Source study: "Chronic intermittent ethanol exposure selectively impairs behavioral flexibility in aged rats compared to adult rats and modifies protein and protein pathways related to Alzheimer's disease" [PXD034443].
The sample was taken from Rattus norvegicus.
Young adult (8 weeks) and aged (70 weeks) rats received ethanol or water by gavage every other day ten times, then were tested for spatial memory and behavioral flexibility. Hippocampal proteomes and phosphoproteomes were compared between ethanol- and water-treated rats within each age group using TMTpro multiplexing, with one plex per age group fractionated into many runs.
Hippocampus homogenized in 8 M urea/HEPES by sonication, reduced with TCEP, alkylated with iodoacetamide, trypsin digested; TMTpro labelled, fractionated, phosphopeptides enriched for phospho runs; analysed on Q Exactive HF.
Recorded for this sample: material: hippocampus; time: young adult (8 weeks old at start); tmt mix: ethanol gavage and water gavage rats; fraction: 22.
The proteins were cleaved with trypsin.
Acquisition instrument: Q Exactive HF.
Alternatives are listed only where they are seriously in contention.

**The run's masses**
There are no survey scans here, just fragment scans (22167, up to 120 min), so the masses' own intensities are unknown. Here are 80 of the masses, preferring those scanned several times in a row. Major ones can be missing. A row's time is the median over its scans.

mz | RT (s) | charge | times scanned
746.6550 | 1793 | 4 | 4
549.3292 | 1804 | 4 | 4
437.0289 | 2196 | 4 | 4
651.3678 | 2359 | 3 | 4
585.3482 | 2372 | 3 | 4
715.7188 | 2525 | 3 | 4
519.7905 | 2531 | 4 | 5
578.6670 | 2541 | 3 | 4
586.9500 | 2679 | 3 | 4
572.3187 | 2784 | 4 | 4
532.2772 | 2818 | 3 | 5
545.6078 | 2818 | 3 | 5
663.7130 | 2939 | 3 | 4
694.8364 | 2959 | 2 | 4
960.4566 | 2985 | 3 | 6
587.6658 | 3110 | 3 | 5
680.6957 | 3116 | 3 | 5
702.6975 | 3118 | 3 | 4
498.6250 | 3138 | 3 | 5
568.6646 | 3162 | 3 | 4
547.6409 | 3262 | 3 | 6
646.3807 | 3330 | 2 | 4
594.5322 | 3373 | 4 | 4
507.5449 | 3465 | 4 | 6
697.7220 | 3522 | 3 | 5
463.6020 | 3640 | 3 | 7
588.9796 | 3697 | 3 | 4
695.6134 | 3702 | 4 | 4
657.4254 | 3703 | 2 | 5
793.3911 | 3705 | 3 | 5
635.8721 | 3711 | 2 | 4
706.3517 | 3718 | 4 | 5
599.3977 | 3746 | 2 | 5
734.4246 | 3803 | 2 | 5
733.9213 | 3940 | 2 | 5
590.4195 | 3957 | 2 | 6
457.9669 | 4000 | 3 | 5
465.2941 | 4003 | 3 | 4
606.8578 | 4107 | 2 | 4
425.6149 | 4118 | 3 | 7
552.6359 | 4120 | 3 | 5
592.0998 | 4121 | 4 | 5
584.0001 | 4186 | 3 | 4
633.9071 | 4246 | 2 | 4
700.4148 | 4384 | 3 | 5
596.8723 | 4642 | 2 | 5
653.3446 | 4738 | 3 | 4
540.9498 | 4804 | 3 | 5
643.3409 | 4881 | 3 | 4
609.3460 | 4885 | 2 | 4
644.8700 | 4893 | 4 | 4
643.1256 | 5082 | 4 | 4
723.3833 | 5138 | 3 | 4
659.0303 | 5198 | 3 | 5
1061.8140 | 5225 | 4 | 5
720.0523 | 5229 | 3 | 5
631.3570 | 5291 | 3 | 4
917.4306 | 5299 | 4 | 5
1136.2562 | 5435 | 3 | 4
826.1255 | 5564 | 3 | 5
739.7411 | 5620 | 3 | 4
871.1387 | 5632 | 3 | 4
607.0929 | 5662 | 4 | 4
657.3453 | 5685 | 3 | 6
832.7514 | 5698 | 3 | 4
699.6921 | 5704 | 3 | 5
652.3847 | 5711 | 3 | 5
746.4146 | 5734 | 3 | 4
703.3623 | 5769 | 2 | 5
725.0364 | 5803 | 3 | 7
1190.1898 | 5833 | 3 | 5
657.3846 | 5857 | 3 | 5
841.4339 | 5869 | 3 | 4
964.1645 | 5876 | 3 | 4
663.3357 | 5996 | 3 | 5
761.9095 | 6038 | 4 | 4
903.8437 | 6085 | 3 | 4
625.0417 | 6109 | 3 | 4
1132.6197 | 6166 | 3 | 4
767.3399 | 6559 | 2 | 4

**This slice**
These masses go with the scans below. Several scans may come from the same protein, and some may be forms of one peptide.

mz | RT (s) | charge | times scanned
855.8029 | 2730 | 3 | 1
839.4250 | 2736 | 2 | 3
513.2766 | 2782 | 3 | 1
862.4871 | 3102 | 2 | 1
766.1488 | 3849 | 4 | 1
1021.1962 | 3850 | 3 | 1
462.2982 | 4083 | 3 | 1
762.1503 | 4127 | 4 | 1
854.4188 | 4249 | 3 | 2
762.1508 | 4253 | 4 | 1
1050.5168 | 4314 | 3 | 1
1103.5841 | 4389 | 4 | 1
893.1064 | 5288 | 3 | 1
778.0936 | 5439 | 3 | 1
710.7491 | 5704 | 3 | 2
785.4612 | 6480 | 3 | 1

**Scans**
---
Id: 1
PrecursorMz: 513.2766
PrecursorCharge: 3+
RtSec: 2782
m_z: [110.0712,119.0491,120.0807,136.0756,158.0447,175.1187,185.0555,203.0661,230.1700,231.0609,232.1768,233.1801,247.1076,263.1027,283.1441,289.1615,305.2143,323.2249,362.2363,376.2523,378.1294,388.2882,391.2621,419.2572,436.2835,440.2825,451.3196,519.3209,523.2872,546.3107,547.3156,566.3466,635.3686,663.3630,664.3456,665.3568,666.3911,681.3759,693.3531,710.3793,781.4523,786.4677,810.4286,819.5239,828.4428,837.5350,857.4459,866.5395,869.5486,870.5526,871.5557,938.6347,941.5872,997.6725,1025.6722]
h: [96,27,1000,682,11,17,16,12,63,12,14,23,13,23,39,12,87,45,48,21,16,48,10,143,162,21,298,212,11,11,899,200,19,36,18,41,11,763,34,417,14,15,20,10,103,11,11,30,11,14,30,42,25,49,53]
Proposed peptide: [TMTpro]-GGQYFN[Deamidated]DK[TMTpro]
Probability: 99%
Competing matches: none close
Labelled peaks:
ion	m/z
imm. F	120.0807
imm. Y	136.0756
internal-N[Deamidated]D-CO	203.0661
internal-N[Deamidated]D	231.0609
internal-FN[Deamidated]	263.1027
tag ion	305.2143
b1	362.2363
internal-FN[Deamidated]D	378.1294
a2	391.2621
b2	419.2572
y1	451.3196
a3	519.3209
b3	547.3156
y2	566.3466
y3-H2O	663.3630
y3-NH3	664.3456
y3	681.3759
b4-NH3	693.3531
b4	710.3793
y4-H2O	810.4286
y4	828.4428
b5	857.4459

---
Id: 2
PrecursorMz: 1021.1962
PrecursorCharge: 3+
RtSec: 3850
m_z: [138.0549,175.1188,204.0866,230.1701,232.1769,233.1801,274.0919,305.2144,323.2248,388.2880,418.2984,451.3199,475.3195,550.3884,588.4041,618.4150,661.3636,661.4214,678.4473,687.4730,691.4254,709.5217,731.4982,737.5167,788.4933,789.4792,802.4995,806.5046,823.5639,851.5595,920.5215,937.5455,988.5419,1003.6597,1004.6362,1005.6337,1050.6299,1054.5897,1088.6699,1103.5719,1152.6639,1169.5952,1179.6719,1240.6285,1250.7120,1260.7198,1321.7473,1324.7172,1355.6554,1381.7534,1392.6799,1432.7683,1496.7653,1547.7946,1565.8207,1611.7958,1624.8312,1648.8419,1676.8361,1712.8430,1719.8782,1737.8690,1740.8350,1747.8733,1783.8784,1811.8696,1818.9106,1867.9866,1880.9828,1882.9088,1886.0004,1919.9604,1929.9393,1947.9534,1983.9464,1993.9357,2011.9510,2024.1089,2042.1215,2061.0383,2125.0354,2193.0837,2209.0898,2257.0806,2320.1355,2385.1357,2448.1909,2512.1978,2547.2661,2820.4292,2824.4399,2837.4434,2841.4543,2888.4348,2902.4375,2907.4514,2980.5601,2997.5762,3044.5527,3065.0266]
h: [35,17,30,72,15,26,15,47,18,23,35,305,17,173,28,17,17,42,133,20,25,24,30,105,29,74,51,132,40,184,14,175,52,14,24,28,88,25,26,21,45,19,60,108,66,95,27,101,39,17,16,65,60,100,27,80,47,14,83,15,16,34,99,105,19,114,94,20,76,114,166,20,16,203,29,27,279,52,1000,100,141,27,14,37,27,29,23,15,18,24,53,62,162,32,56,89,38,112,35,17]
Proposed peptide: [TMTpro]-K[TMTpro]NPGM[Oxidation]GN[Deamidated]GDDEAAELMQQVK[TMTpro]
Probability: 85%
Competing matches: [TMTpro]-K[TMTpro]NP[Oxidation]GMGN[Deamidated]GDDEAAELMQQVK[TMTpro] [10%]
The fragments leave the site open.
Labelled peaks, taking the likeliest candidate:
ion	m/z
tag ion	305.2144
y1	451.3199
y2	550.3884
y3-NH3	661.4214
y3	678.4473
a1	709.5217
b1	737.5167
y4-H2O	788.4933
y4-NH3	789.4792
y4	806.5046
a2	823.5639
b2	851.5595
y5-NH3	920.5215
y5	937.5455
b4	1005.6337
y6	1050.6299
b5-CH4SO	1088.6699
b5	1152.6639
y7	1179.6719
y8	1250.7120
b7-CH4SO	1260.7198
y9	1321.7473
b7	1324.7172
y10-H2O	1432.7683
b9	1496.7653
y11-H2O	1547.7946
y11	1565.8207
b10	1611.7958
b11-CH4SO	1676.8361
a11	1712.8430
y13	1737.8690
b11	1740.8350
b12-CH4SO	1747.8733
a12	1783.8784
b12	1811.8696
b13-CH4SO	1818.9106
b13	1882.9088
b14-CH4SO	1947.9534
a14	1983.9464
b14-H2O	1993.9357
b14	2011.9510
b15-CH4SO	2061.0383
b15	2125.0354
b17-CH4SO	2320.1355
b18-CH4SO	2448.1909
b18	2512.1978
b19-CH4SO	2547.2661

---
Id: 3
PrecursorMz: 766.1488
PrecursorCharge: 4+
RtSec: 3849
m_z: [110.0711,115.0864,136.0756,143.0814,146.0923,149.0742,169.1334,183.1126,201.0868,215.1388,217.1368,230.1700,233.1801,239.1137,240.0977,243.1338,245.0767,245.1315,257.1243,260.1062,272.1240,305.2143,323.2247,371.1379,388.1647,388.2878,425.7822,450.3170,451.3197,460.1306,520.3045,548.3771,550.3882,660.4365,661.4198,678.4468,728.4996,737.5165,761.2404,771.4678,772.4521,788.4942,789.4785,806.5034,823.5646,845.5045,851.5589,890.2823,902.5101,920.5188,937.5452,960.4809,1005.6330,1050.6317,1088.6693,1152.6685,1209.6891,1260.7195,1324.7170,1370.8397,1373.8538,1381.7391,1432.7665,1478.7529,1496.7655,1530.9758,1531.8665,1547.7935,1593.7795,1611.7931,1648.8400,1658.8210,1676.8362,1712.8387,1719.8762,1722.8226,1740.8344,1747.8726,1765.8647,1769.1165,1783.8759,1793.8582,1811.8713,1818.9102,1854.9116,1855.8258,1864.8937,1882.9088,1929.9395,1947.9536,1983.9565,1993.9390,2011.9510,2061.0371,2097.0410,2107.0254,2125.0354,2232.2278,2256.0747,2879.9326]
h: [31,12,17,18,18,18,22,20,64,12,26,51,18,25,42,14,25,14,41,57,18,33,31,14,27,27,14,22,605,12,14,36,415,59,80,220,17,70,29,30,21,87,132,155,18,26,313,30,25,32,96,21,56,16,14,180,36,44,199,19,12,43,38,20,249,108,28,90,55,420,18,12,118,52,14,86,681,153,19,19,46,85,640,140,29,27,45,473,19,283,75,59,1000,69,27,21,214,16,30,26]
Same neutral mass as scan 2, at another charge and at about the same time. The peaks in common include that scan's b14, b15, y1, y2, y3, y4, y5 and y6.
Proposed peptide: [TMTpro]-K[TMTpro]NPGM[Oxidation]GN[Deamidated]GDDEAAELMQQVK[TMTpro]
Probability: 85%
Competing matches: [TMTpro]-K[TMTpro]NP[Oxidation]GMGN[Deamidated]GDDEAAELMQQVK[TMTpro] [10%]
The fragments leave the site open.
Labelled peaks, taking the likeliest candidate:
ion	m/z
internal-AA-CO	115.0864
internal-AA	143.0814
internal-EA	201.0868
internal-EL-CO	215.1388
internal-LM-CO	217.1368
internal-EL	243.1338
internal-DE	245.0767
internal-LM	245.1315
internal-QQ	257.1243
internal-MQ	260.1062
internal-EAA	272.1240
tag ion	305.2143
internal-MQQ	388.1647
y1	451.3197
y2	550.3882
y3-H2O	660.4365
y3-NH3	661.4198
y3	678.4468
b1	737.5165
y4-H2O	788.4942
y4-NH3	789.4785
y4	806.5034
a2	823.5646
b2	851.5589
y5-NH3	920.5188
y5	937.5452
b4	1005.6330
y6	1050.6317
b5-CH4SO	1088.6693
b5	1152.6685
b6	1209.6891
b7-CH4SO	1260.7195
b7	1324.7170
b8	1381.7391
y10-H2O	1432.7665
b9-H2O	1478.7529
b9	1496.7655
y11-H2O	1547.7935
b10-H2O	1593.7795
b10	1611.7931
b11-CH4SO	1676.8362
a11	1712.8387
b11-H2O	1722.8226
b11	1740.8344
b12-CH4SO	1747.8726
a12	1783.8759
b12-H2O	1793.8582
b12	1811.8713
b13-CH4SO	1818.9102
a13	1854.9116
b13-H2O	1864.8937
b13	1882.9088
b14-CH4SO	1947.9536
a14	1983.9565
b14-H2O	1993.9390
b14	2011.9510
b15-CH4SO	2061.0371
a15	2097.0410
b15-H2O	2107.0254
b15	2125.0354
b16	2256.0747

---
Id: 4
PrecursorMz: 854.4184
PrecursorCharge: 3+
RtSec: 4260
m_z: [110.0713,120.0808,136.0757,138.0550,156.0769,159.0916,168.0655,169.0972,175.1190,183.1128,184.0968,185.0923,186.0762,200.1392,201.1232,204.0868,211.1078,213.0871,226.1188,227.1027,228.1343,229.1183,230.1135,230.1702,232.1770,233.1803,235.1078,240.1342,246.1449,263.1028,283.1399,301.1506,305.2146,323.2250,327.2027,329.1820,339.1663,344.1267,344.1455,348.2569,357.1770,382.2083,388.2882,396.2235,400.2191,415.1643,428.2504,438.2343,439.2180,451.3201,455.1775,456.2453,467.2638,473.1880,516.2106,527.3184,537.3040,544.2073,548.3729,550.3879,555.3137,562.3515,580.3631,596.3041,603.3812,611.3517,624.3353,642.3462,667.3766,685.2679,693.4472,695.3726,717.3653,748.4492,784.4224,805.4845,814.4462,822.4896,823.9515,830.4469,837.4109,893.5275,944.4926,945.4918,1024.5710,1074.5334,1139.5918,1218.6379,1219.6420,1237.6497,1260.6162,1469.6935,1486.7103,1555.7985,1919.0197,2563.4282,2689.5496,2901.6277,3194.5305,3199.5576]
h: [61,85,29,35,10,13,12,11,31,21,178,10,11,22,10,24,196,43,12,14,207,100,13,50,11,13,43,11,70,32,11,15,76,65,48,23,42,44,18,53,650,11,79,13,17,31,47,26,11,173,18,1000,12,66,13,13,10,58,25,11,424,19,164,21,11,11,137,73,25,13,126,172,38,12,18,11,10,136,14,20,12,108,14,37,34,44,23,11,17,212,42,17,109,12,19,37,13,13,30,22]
Proposed peptide: no reliable match

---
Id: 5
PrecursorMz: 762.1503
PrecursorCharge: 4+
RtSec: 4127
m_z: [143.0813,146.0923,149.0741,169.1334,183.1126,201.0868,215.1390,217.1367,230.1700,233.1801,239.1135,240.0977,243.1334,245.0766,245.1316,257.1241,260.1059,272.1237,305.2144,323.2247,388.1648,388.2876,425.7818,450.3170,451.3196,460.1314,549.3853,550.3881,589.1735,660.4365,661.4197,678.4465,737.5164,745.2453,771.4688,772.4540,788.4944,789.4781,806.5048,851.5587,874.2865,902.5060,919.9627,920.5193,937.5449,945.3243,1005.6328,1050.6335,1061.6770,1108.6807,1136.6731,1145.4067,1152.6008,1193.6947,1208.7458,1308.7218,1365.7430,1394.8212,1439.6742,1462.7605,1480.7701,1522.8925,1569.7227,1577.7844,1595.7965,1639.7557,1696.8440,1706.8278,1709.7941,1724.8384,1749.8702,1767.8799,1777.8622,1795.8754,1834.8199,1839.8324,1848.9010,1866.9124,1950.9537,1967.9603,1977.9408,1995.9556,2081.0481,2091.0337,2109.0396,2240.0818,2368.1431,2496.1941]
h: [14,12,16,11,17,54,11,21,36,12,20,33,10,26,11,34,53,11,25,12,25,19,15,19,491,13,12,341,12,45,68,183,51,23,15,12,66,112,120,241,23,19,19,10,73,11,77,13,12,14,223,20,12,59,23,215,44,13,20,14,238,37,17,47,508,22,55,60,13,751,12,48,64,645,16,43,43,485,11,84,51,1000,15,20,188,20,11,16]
Relative to scan 3, this peptide measures about 15.99 Da lighter. The peaks in common include scan 3's b2, b4, y1, y2, y3, y4, y5 and y6. Shifted by that mass: scan 3's b5 to 1136.6731, b6 to 1193.6947, b7 to 1308.7218, b8 to 1365.7430, b9 to 1480.7701.
Proposed peptide: [TMTpro]-K[TMTpro]NPGMGN[Deamidated]GDDEAAELMQQVK[TMTpro]
Probability: 99%
Competing matches: none close
Labelled peaks:
ion	m/z
internal-AA	143.0813
internal-EA	201.0868
internal-EL-CO	215.1390
internal-LM-CO	217.1367
internal-EL	243.1334
internal-DE	245.0766
internal-LM	245.1316
internal-QQ	257.1241
internal-MQ	260.1059
internal-EAA	272.1237
tag ion	305.2144
internal-MQQ	388.1648
y1	451.3196
y2	550.3881
y3-H2O	660.4365
y3-NH3	661.4197
y3	678.4465
b1	737.5164
y4-H2O	788.4944
y4-NH3	789.4781
y4	806.5048
b2	851.5587
y5-NH3	920.5193
y5	937.5449
b4	1005.6328
y6	1050.6335
a5	1108.6807
b5	1136.6731
b6	1193.6947
b7	1308.7218
b8	1365.7430
b9-H2O	1462.7605
b9	1480.7701
b10-H2O	1577.7844
b10	1595.7965
a11	1696.8440
b11-H2O	1706.8278
b11	1724.8384
a12	1767.8799
b12-H2O	1777.8622
b12	1795.8754
b13-H2O	1848.9010
b13	1866.9124
a14	1967.9603
b14-H2O	1977.9408
b14	1995.9556
a15	2081.0481
b15-H2O	2091.0337
b15	2109.0396
b16	2240.0818
b17	2368.1431
b18	2496.1941

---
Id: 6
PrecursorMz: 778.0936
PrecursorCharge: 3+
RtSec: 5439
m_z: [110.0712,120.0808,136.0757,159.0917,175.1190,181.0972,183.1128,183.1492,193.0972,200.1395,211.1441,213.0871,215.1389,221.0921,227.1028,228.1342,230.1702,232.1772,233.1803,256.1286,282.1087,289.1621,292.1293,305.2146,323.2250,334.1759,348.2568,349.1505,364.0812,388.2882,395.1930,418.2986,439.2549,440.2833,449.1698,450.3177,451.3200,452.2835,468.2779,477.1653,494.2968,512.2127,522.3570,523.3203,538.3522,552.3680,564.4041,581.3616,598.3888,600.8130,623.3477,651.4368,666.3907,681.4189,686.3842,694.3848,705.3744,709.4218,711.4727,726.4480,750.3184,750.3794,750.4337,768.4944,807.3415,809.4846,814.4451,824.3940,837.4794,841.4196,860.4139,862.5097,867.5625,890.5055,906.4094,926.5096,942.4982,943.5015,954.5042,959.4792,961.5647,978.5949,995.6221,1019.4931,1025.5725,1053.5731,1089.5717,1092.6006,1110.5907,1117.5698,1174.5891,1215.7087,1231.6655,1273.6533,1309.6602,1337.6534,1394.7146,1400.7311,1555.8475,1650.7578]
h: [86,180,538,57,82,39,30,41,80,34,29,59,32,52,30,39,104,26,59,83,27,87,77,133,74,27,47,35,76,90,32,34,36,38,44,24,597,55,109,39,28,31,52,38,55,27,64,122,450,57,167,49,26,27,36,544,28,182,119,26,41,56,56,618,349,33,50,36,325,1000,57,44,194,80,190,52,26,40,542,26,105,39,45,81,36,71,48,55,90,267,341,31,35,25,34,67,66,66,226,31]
Proposed peptide: [TMTpro]-FGNAM[Oxidation]LYGYQVGLFK[TMTpro]
Probability: 99%
Competing matches: none close
Labelled peaks:
ion	m/z
imm. F	120.0808
imm. Y	136.0757
internal-YG-CO	193.0972
internal-QV-CO	200.1395
internal-YG	221.0921
internal-QV	228.1342
internal-YQ	292.1293
tag ion	305.2146
internal-LYG	334.1759
internal-GYQ	349.1505
y1	451.3200
b1	452.2835
internal-YGYQ	512.2127
y2-NH3	581.3616
y2	598.3888
b3	623.3477
a4	666.3907
b4	694.3848
y3	711.4727
y4	768.4944
b5-NH3	824.3940
b5	841.4196
y5	867.5625
b6-CH4SO	890.5055
a6	926.5096
b6	954.5042
y6-NH3	978.5949
y6	995.6221
b7-CH4SO	1053.5731
a7	1089.5717
b8-CH4SO	1110.5907
b7	1117.5698
b8	1174.5891
y8	1215.7087
b9-CH4SO	1273.6533
a9	1309.6602
b9	1337.6534

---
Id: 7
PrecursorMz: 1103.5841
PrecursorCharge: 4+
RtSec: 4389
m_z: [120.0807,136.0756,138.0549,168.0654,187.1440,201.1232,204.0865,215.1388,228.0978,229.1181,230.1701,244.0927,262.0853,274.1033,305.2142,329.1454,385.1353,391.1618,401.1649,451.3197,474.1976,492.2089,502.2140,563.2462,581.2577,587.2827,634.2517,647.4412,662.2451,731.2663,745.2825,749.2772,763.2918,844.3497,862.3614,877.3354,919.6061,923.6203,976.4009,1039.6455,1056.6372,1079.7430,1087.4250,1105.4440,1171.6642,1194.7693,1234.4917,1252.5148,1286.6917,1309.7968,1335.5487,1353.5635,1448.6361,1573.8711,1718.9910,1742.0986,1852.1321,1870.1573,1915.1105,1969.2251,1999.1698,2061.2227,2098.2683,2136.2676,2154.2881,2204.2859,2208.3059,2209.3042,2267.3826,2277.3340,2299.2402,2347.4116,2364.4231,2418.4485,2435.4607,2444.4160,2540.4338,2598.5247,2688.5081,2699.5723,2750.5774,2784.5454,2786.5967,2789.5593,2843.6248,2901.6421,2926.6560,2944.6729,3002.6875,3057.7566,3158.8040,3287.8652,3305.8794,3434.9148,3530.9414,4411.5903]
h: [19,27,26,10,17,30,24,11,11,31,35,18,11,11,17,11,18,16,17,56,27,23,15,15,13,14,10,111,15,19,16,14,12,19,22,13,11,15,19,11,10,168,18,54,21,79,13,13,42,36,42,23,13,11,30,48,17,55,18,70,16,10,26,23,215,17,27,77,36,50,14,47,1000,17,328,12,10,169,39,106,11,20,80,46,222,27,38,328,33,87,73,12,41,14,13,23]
Proposed peptide: VEGDTC[Carbamidomethyl]SLNEFTITGSTYAPIGEVQK[TMTpro]DDK[TMTpro]PVK[TMTpro]
Probability: 99%
Competing matches: none close
Labelled peaks:
ion	m/z
imm. F	120.0807
imm. Y	136.0756
a2	201.1232
b2	229.1181
internal-GDT	274.1033
tag ion	305.2142
internal-NEF	391.1618
b4	401.1649
y1	451.3197
internal-NEFT	492.2089
b5	502.2140
a6	634.2517
y3	647.4412
b6	662.2451
b7-H2O	731.2663
b7	749.2772
b8-H2O	844.3497
b8	862.3614
b9	976.4009
y4	1079.7430
b10	1105.4440
y5	1194.7693
b11	1252.5148
y6	1309.7968
b12-H2O	1335.5487
b12	1353.5635
b13-H2O	1448.6361
y7	1742.0986
y8-H2O	1852.1321
y8	1870.1573
y9	1969.2251
y10	2098.2683
y13-H2O	2347.4116
y14-H2O	2418.4485

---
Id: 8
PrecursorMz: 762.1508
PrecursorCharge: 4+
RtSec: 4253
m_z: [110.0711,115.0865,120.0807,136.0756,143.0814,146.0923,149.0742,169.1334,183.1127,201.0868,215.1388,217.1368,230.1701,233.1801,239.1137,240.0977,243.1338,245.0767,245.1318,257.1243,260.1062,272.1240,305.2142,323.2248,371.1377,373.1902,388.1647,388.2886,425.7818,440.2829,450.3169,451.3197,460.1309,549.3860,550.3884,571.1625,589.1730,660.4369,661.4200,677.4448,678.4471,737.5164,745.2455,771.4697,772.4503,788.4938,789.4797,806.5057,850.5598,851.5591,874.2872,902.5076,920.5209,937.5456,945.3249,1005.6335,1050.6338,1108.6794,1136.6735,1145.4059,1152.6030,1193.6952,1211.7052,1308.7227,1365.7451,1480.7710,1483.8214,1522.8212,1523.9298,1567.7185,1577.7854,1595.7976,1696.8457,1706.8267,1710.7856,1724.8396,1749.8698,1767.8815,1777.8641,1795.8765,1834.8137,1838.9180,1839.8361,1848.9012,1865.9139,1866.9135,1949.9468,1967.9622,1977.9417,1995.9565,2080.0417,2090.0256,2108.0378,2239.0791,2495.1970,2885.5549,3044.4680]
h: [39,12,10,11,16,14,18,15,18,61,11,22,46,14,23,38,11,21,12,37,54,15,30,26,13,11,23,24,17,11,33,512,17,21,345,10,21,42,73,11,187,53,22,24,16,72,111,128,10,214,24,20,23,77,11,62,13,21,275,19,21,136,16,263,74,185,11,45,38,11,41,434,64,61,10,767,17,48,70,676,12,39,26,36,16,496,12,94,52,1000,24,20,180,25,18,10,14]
Same precursor as scan 5, but 2 min later. Shared peaks include scan 5's b13, b14, y1, y2, y3, y4, y5 and y6.
Proposed peptide: [TMTpro]-K[TMTpro]NPGMGN[Deamidated]GDDEAAELMQQVK[TMTpro]
Probability: 99%
Competing matches: none close
Labelled peaks:
ion	m/z
internal-AA-CO	115.0865
internal-AA	143.0814
internal-EA	201.0868
internal-EL-CO	215.1388
internal-LM-CO	217.1368
internal-EL	243.1338
internal-DE	245.0767
internal-LM	245.1318
internal-QQ	257.1243
internal-MQ	260.1062
internal-EAA	272.1240
tag ion	305.2142
internal-LMQ	373.1902
internal-MQQ	388.1647
y1	451.3197
y2	550.3884
y3-H2O	660.4369
y3-NH3	661.4200
y3	678.4471
b1	737.5164
y4-H2O	788.4938
y4-NH3	789.4797
y4	806.5057
b2	851.5591
y5-NH3	920.5209
y5	937.5456
b4	1005.6335
y6	1050.6338
a5	1108.6794
b5	1136.6735
b6	1193.6952
b7	1308.7227
b8	1365.7451
b9	1480.7710
b10-H2O	1577.7854
b10	1595.7976
a11	1696.8457
b11-H2O	1706.8267
b11	1724.8396
a12	1767.8815
b12-H2O	1777.8641
b12	1795.8765
a13	1838.9180
b13-H2O	1848.9012
b13	1866.9135
a14	1967.9622
b14-H2O	1977.9417
b14	1995.9565

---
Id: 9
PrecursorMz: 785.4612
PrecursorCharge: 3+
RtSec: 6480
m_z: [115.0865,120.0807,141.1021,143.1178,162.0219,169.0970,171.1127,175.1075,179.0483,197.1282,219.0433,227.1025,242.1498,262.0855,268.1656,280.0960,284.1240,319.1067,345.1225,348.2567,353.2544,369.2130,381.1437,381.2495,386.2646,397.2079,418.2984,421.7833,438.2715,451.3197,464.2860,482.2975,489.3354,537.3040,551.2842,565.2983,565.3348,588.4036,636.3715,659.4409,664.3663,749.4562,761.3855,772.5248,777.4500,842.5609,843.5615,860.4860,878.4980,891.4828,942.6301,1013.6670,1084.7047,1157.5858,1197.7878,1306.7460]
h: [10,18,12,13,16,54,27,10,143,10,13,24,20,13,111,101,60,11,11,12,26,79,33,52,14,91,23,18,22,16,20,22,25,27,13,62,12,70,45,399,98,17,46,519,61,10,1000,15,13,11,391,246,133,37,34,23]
Proposed peptide: [TMTpro]-IAVALAVAAIPEGLPAVITTC[Carbamidomethyl]
Probability: 99%
Competing matches: none close
Labelled peaks:
ion	m/z
internal-PA-CO	141.1021
internal-AV-CO	143.1178
internal-PA	169.0970
internal-AV	171.1127
y1	179.0483
internal-PE	227.1025
internal-AVA	242.1498
y2-H2O	262.0855
internal-GLP	268.1656
y2	280.0960
internal-PEG	284.1240
y3	381.1437
internal-LPAV	381.2495
internal-IPEG	397.2079
b1	418.2984
internal-PAVIT	482.2975
b2	489.3354
internal-PEGLPA	565.2983
b3	588.4036
b4	659.4409
y7	761.3855
b5	772.5248
b6	843.5615
b7	942.6301
b8	1013.6670
b9	1084.7047
y11	1157.5858
b10	1197.7878

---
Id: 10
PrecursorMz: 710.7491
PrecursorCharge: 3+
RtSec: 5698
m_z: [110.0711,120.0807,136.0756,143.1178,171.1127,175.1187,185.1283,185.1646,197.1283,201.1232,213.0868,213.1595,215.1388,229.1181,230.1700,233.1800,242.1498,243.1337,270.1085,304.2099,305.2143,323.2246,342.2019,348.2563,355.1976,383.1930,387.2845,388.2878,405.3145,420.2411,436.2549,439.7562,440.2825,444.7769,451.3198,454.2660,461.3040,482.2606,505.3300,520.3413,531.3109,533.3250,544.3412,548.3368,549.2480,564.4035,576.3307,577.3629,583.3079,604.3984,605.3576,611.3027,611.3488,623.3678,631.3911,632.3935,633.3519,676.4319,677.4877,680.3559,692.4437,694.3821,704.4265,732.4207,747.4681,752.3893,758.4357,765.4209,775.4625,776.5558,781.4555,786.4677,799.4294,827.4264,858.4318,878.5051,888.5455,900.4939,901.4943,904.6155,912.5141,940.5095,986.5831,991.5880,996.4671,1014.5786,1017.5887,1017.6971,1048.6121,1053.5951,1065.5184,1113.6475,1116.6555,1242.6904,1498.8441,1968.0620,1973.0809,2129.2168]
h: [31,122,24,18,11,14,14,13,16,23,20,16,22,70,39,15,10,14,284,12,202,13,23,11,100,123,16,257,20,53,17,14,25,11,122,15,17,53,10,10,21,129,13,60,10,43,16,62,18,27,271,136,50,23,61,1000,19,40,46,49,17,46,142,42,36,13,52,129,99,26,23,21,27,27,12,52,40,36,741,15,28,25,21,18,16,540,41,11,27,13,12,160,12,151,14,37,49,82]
Proposed peptide: [TMTpro]-DIVPGDIVEIAVGD[Dehydrated]K[TMTpro]
Probability: 90%
Competing matches: none close
Labelled peaks:
ion	m/z
internal-AV-CO	143.1178
internal-AV	171.1127
internal-IA	185.1283
internal-IV-CO	185.1646
internal-VP	197.1283
internal-DI-CO	201.1232
internal-IV	213.1595
internal-EI-CO	215.1388
internal-DI	229.1181
internal-EI	243.1337
internal-PGD	270.1085
tag ion	305.2143
internal-IVE	342.2019
internal-PGDI	383.1930
b1	420.2411
y6^2+	444.7769
y1	451.3198
internal-PGDIV	482.2606
a2	505.3300
y2-NH3	531.3109
b2	533.3250
y2	548.3368
a3	604.3984
y3	605.3576
internal-PGDIVE	611.3027
b3	632.3935
y4	704.4265
y5-NH3	758.4357
y5	775.4625
b5	786.4677
y6	888.5455
b6	901.4943
a7	986.5831
b7	1014.5786
y7	1017.5887
b8	1113.6475
y8	1116.6555
b9	1242.6904
y12	1498.8441

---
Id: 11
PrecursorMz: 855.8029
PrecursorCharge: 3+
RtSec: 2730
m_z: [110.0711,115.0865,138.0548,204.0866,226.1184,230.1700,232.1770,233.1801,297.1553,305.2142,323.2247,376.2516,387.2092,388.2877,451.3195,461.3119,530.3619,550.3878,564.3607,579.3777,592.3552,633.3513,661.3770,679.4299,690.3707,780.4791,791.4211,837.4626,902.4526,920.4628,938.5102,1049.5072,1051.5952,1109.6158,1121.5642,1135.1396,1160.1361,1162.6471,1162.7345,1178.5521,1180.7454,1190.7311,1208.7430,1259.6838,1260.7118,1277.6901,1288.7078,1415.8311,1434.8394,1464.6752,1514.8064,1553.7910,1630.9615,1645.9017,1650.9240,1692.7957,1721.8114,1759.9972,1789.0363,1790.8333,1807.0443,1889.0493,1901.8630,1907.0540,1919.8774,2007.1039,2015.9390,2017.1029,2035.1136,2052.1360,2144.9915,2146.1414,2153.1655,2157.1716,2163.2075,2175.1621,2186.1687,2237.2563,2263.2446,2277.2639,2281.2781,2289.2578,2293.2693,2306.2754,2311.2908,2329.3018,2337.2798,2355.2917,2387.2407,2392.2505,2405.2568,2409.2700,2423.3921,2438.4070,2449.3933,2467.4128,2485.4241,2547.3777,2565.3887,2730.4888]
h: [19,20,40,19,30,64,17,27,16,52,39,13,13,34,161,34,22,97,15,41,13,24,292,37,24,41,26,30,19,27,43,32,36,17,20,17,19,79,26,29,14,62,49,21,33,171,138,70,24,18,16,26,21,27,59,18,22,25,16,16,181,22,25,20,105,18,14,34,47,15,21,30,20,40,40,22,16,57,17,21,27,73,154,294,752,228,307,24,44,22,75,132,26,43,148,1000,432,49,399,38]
Proposed peptide: [TMTpro]-RMS[Phospho]PK[TMTpro]PELTEEQK[TMTpro]
Probability: 99%
Competing matches: none close
Labelled peaks:
ion	m/z
tag ion	305.2142
y1	451.3195
b1	461.3119
a2	564.3607
y2	579.3777
b2	592.3552
b3-H3PO4	661.3770
y4	837.4626
y5	938.5102
y6	1051.5952
b5-H3PO4	1190.7311
y8-H2O	1259.6838
a5	1260.7118
y8	1277.6901
b5	1288.7078
b7	1514.8064
b9-H3PO4	1630.9615
b10-H3PO4	1759.9972
y10-H2O	1789.0363
y10	1807.0443
b11-H3PO4	1889.0493
y12-H3PO4	2007.1039
b12-H3PO4	2017.1029
p	2565.3887

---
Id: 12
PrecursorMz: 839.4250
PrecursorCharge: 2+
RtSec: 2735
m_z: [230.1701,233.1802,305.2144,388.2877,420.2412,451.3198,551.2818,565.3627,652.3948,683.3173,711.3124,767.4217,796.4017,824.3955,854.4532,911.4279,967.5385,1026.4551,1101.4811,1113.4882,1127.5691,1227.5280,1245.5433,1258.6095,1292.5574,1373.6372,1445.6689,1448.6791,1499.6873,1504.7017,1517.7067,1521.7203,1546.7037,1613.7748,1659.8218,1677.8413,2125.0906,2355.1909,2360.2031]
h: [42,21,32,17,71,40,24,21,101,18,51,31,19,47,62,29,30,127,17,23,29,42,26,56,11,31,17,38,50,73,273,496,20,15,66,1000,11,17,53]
Proposed peptide: [TMTpro]-DMC[Carbamidomethyl]LSDSNK[TMTpro]
Probability: 99%
Competing matches: none close
Labelled peaks:
ion	m/z
tag ion	305.2144
b1	420.2412
y1	451.3198
b2	551.2818
y2	565.3627
y3	652.3948
a3	683.3173
b3	711.3124
y4	767.4217
a4	796.4017
b4	824.3955
y5	854.4532
b5	911.4279
y6	967.5385
b6	1026.4551
b7	1113.4882
y7	1127.5691
b8	1227.5280
y8	1258.6095
p	1677.8413

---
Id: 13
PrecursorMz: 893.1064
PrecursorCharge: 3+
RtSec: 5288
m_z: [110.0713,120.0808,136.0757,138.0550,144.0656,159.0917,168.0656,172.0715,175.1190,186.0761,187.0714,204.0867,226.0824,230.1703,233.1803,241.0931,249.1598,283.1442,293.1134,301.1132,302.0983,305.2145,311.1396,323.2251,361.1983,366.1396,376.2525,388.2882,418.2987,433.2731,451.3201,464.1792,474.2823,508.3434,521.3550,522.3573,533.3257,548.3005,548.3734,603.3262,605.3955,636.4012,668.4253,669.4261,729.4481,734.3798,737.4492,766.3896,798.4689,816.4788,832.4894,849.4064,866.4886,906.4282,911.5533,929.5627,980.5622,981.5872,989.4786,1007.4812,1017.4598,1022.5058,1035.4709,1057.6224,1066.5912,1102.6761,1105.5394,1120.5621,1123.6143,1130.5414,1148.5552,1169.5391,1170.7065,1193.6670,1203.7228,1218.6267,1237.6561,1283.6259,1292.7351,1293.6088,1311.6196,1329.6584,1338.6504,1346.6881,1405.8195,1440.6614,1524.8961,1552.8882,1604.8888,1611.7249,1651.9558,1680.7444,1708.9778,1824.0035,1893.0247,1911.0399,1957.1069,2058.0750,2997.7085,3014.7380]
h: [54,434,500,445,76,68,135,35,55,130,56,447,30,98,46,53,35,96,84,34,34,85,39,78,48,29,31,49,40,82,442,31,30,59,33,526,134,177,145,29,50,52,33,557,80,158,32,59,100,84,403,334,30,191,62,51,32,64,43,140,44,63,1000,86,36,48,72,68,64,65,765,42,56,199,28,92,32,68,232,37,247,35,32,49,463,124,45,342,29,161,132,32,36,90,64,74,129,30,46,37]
Proposed peptide: [TMTpro]-QDWDGELYENGSFYFAK[TMTpro]
Probability: 99%
Competing matches: none close
Labelled peaks:
ion	m/z
imm. F	120.0808
imm. Y	136.0757
imm. W	159.0917
internal-NG	172.0715
internal-GE	187.0714
internal-FY-CO	283.1442
internal-YE	293.1134
internal-ENG	301.1132
internal-DGE	302.0983
tag ion	305.2145
internal-FY	311.1396
b1	433.2731
y1	451.3201
internal-YENG	464.1792
y2	522.3573
b2	548.3005
y3	669.4261
b3	734.3798
y4	832.4894
b4	849.4064
b5	906.4282
a6	1007.4812
b6-H2O	1017.4598
b6	1035.4709
y6	1066.5912
a7	1120.5621
y7	1123.6143
b7-H2O	1130.5414
b7	1148.5552
y8	1237.6561
a8	1283.6259
b8-H2O	1293.6088
b8	1311.6196
b9	1440.6614
b11	1611.7249
b12-H2O	1680.7444

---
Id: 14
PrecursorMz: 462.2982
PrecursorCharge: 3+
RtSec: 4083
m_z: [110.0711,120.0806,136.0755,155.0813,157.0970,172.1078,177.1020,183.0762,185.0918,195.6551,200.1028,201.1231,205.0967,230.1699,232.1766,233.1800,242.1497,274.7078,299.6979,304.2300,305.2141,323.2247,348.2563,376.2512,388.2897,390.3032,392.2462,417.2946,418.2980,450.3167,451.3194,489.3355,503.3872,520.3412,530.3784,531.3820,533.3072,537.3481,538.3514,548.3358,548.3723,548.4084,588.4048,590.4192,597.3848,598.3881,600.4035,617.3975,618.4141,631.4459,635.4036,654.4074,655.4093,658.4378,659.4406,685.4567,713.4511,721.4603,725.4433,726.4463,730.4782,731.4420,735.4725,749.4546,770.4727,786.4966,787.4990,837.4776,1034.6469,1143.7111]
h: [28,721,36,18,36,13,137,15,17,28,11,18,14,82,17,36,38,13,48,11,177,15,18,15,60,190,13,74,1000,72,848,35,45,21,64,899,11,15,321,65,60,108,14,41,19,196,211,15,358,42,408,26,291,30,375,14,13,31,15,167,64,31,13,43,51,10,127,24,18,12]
Proposed peptide: [TMTpro]-ILQAGFK[TMTpro]
Probability: 99%
Competing matches: none close
Labelled peaks:
ion	m/z
imm. F	120.0806
internal-QA-CO	172.1078
internal-GF-CO	177.1020
internal-QA	200.1028
internal-GF	205.0967
internal-LQ	242.1497
y2^2+	299.6979
tag ion	305.2141
a1	390.3032
b1	418.2980
y1	451.3194
a2	503.3872
b2	531.3820
y2	598.3881
a3	631.4459
y3	655.4093
b3	659.4406
b4-NH3	713.4511
y4	726.4463
b4	730.4782
b5-NH3	770.4727
b5	787.4990
y5-NH3	837.4776

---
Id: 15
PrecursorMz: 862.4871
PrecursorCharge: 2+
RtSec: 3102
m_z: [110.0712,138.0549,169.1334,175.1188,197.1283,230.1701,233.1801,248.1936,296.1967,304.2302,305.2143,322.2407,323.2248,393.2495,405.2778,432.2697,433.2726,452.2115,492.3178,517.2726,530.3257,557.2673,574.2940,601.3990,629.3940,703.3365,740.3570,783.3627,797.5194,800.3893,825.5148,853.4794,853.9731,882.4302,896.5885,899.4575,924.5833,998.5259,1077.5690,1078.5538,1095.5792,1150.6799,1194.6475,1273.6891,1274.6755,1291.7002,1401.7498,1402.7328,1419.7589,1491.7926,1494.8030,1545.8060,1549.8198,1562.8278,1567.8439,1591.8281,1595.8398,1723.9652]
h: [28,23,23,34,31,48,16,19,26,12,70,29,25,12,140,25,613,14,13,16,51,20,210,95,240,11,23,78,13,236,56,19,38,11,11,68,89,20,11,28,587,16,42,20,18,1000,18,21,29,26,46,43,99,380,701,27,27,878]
Proposed peptide: [TMTpro]-QPVPVVPEGPASSR
Probability: 99%
Competing matches: none close
Labelled peaks:
ion	m/z
internal-PV-CO	169.1334
y1	175.1188
internal-PV	197.1283
internal-VPV	296.1967
tag ion	305.2143
internal-PVPV	393.2495
a1	405.2778
b1	433.2726
internal-PEGPA	452.2115
internal-PVPVV	492.3178
y5	517.2726
b2	530.3257
y6-NH3	557.2673
y6	574.2940
a3	601.3990
b3	629.3940
y7	703.3365
y8-NH3	783.3627
a5	797.5194
y8	800.3893
b5	825.5148
p-H2O^2+	853.4794
p-NH3^2+	853.9731
y9-NH3	882.4302
a6	896.5885
y9	899.4575
b6	924.5833
y10	998.5259
y11-H2O	1077.5690
y11-NH3	1078.5538
y11	1095.5792
b8	1150.6799
y12	1194.6475
y13-H2O	1273.6891
y13-NH3	1274.6755
y13	1291.7002
p	1723.9652

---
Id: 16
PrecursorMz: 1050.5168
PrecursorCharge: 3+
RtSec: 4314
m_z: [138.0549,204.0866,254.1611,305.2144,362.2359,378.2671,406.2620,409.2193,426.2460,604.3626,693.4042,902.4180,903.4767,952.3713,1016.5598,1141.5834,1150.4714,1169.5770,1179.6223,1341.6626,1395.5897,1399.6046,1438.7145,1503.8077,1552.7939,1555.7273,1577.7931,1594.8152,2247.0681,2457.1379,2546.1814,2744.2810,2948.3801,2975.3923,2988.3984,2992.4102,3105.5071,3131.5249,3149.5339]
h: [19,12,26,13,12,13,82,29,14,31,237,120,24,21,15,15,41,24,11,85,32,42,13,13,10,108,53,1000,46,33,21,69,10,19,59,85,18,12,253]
Proposed peptide: [TMTpro]-TPTPSDLYC[Carbamidomethyl]TDPRPLYC[Carbamidomethyl]DGPLPGPR
Probability: 90%
Competing matches: none close
Labelled peaks:
ion	m/z
y2-H2O	254.1611
tag ion	305.2144
a1	378.2671
b1	406.2620
y4-NH3	409.2193
y4	426.2460
b3	604.3626
y7	693.4042
b6	903.4767
b7	1016.5598
b8	1179.6223
y12	1341.6626
b11	1555.7273
y14-NH3	1577.7931
y14	1594.8152
y19	2247.0681
b18	2457.1379
y22	2546.1814
y24	2744.2810
p	3149.5339

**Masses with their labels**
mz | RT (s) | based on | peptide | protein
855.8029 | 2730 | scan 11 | [TMTpro]-RMS[Phospho]PK[TMTpro]PELTEEQK[TMTpro] | Cetn2
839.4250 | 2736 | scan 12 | [TMTpro]-DMC[Carbamidomethyl]LSDSNK[TMTpro] | Sv2a
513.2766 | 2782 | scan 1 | [TMTpro]-GGQYFN[Deamidated]DK[TMTpro] | Sv2a
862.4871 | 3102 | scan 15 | [TMTpro]-QPVPVVPEGPASSR | Ajm1
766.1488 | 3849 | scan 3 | [TMTpro]-K[TMTpro]NPGM[Oxidation]GN[Deamidated]GDDEAAELMQQVK[TMTpro] (site uncertain) | Mapre1
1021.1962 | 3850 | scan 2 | [TMTpro]-K[TMTpro]NPGM[Oxidation]GN[Deamidated]GDDEAAELMQQVK[TMTpro] (site uncertain) | Mapre1
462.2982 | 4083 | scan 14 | [TMTpro]-ILQAGFK[TMTpro] | Mapre1
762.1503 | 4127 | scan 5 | [TMTpro]-K[TMTpro]NPGMGN[Deamidated]GDDEAAELMQQVK[TMTpro] | Mapre1
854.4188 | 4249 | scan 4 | unknown | -
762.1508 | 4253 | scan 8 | [TMTpro]-K[TMTpro]NPGMGN[Deamidated]GDDEAAELMQQVK[TMTpro] | Mapre1
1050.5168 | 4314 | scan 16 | [TMTpro]-TPTPSDLYC[Carbamidomethyl]TDPRPLYC[Carbamidomethyl]DGPLPGPR | Ajm1
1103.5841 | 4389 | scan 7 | VEGDTC[Carbamidomethyl]SLNEFTITGSTYAPIGEVQK[TMTpro]DDK[TMTpro]PVK[TMTpro] | Atp2a2
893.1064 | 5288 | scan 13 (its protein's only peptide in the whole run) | [TMTpro]-QDWDGELYENGSFYFAK[TMTpro] | Cmas (rests on one peptide)
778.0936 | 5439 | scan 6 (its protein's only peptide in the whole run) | [TMTpro]-FGNAM[Oxidation]LYGYQVGLFK[TMTpro] | Lactb (rests on one peptide)
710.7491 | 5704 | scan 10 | [TMTpro]-DIVPGDIVEIAVGD[Dehydrated]K[TMTpro] | Atp2a2
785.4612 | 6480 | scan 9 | [TMTpro]-IAVALAVAAIPEGLPAVITTC[Carbamidomethyl] | Atp2a2 (or a close relative)

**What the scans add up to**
- Scans 1 and 12: 2 peptides of Synaptic vesicle glycoprotein 2A (Sv2a, Q02563). These scans cover residues 196-204 and 508-515 of its 742 residues.
- Scans 2, 3, 5, 8 and 14: 2 peptides of Microtubule-associated protein RP/EB family member 1 (Mapre1, Q66HR2). These scans cover residues 77-83 and 182-201 of its 268 residues.
- Scans 7, 9 and 10: 3 peptides of Sarcoplasmic/endoplasmic reticulum calcium ATPase 2 (Atp2a2, P11507). These scans cover residues 144-158, 298-318 and 372-403 of its 1043 residues. 1 of the peptides could also come from a close relative.
- Scans 15 and 16: 2 peptides of Apical junction component 1 homolog (Ajm1, D3ZTF0). These scans cover residues 238-262 and 560-573 of its 974 residues.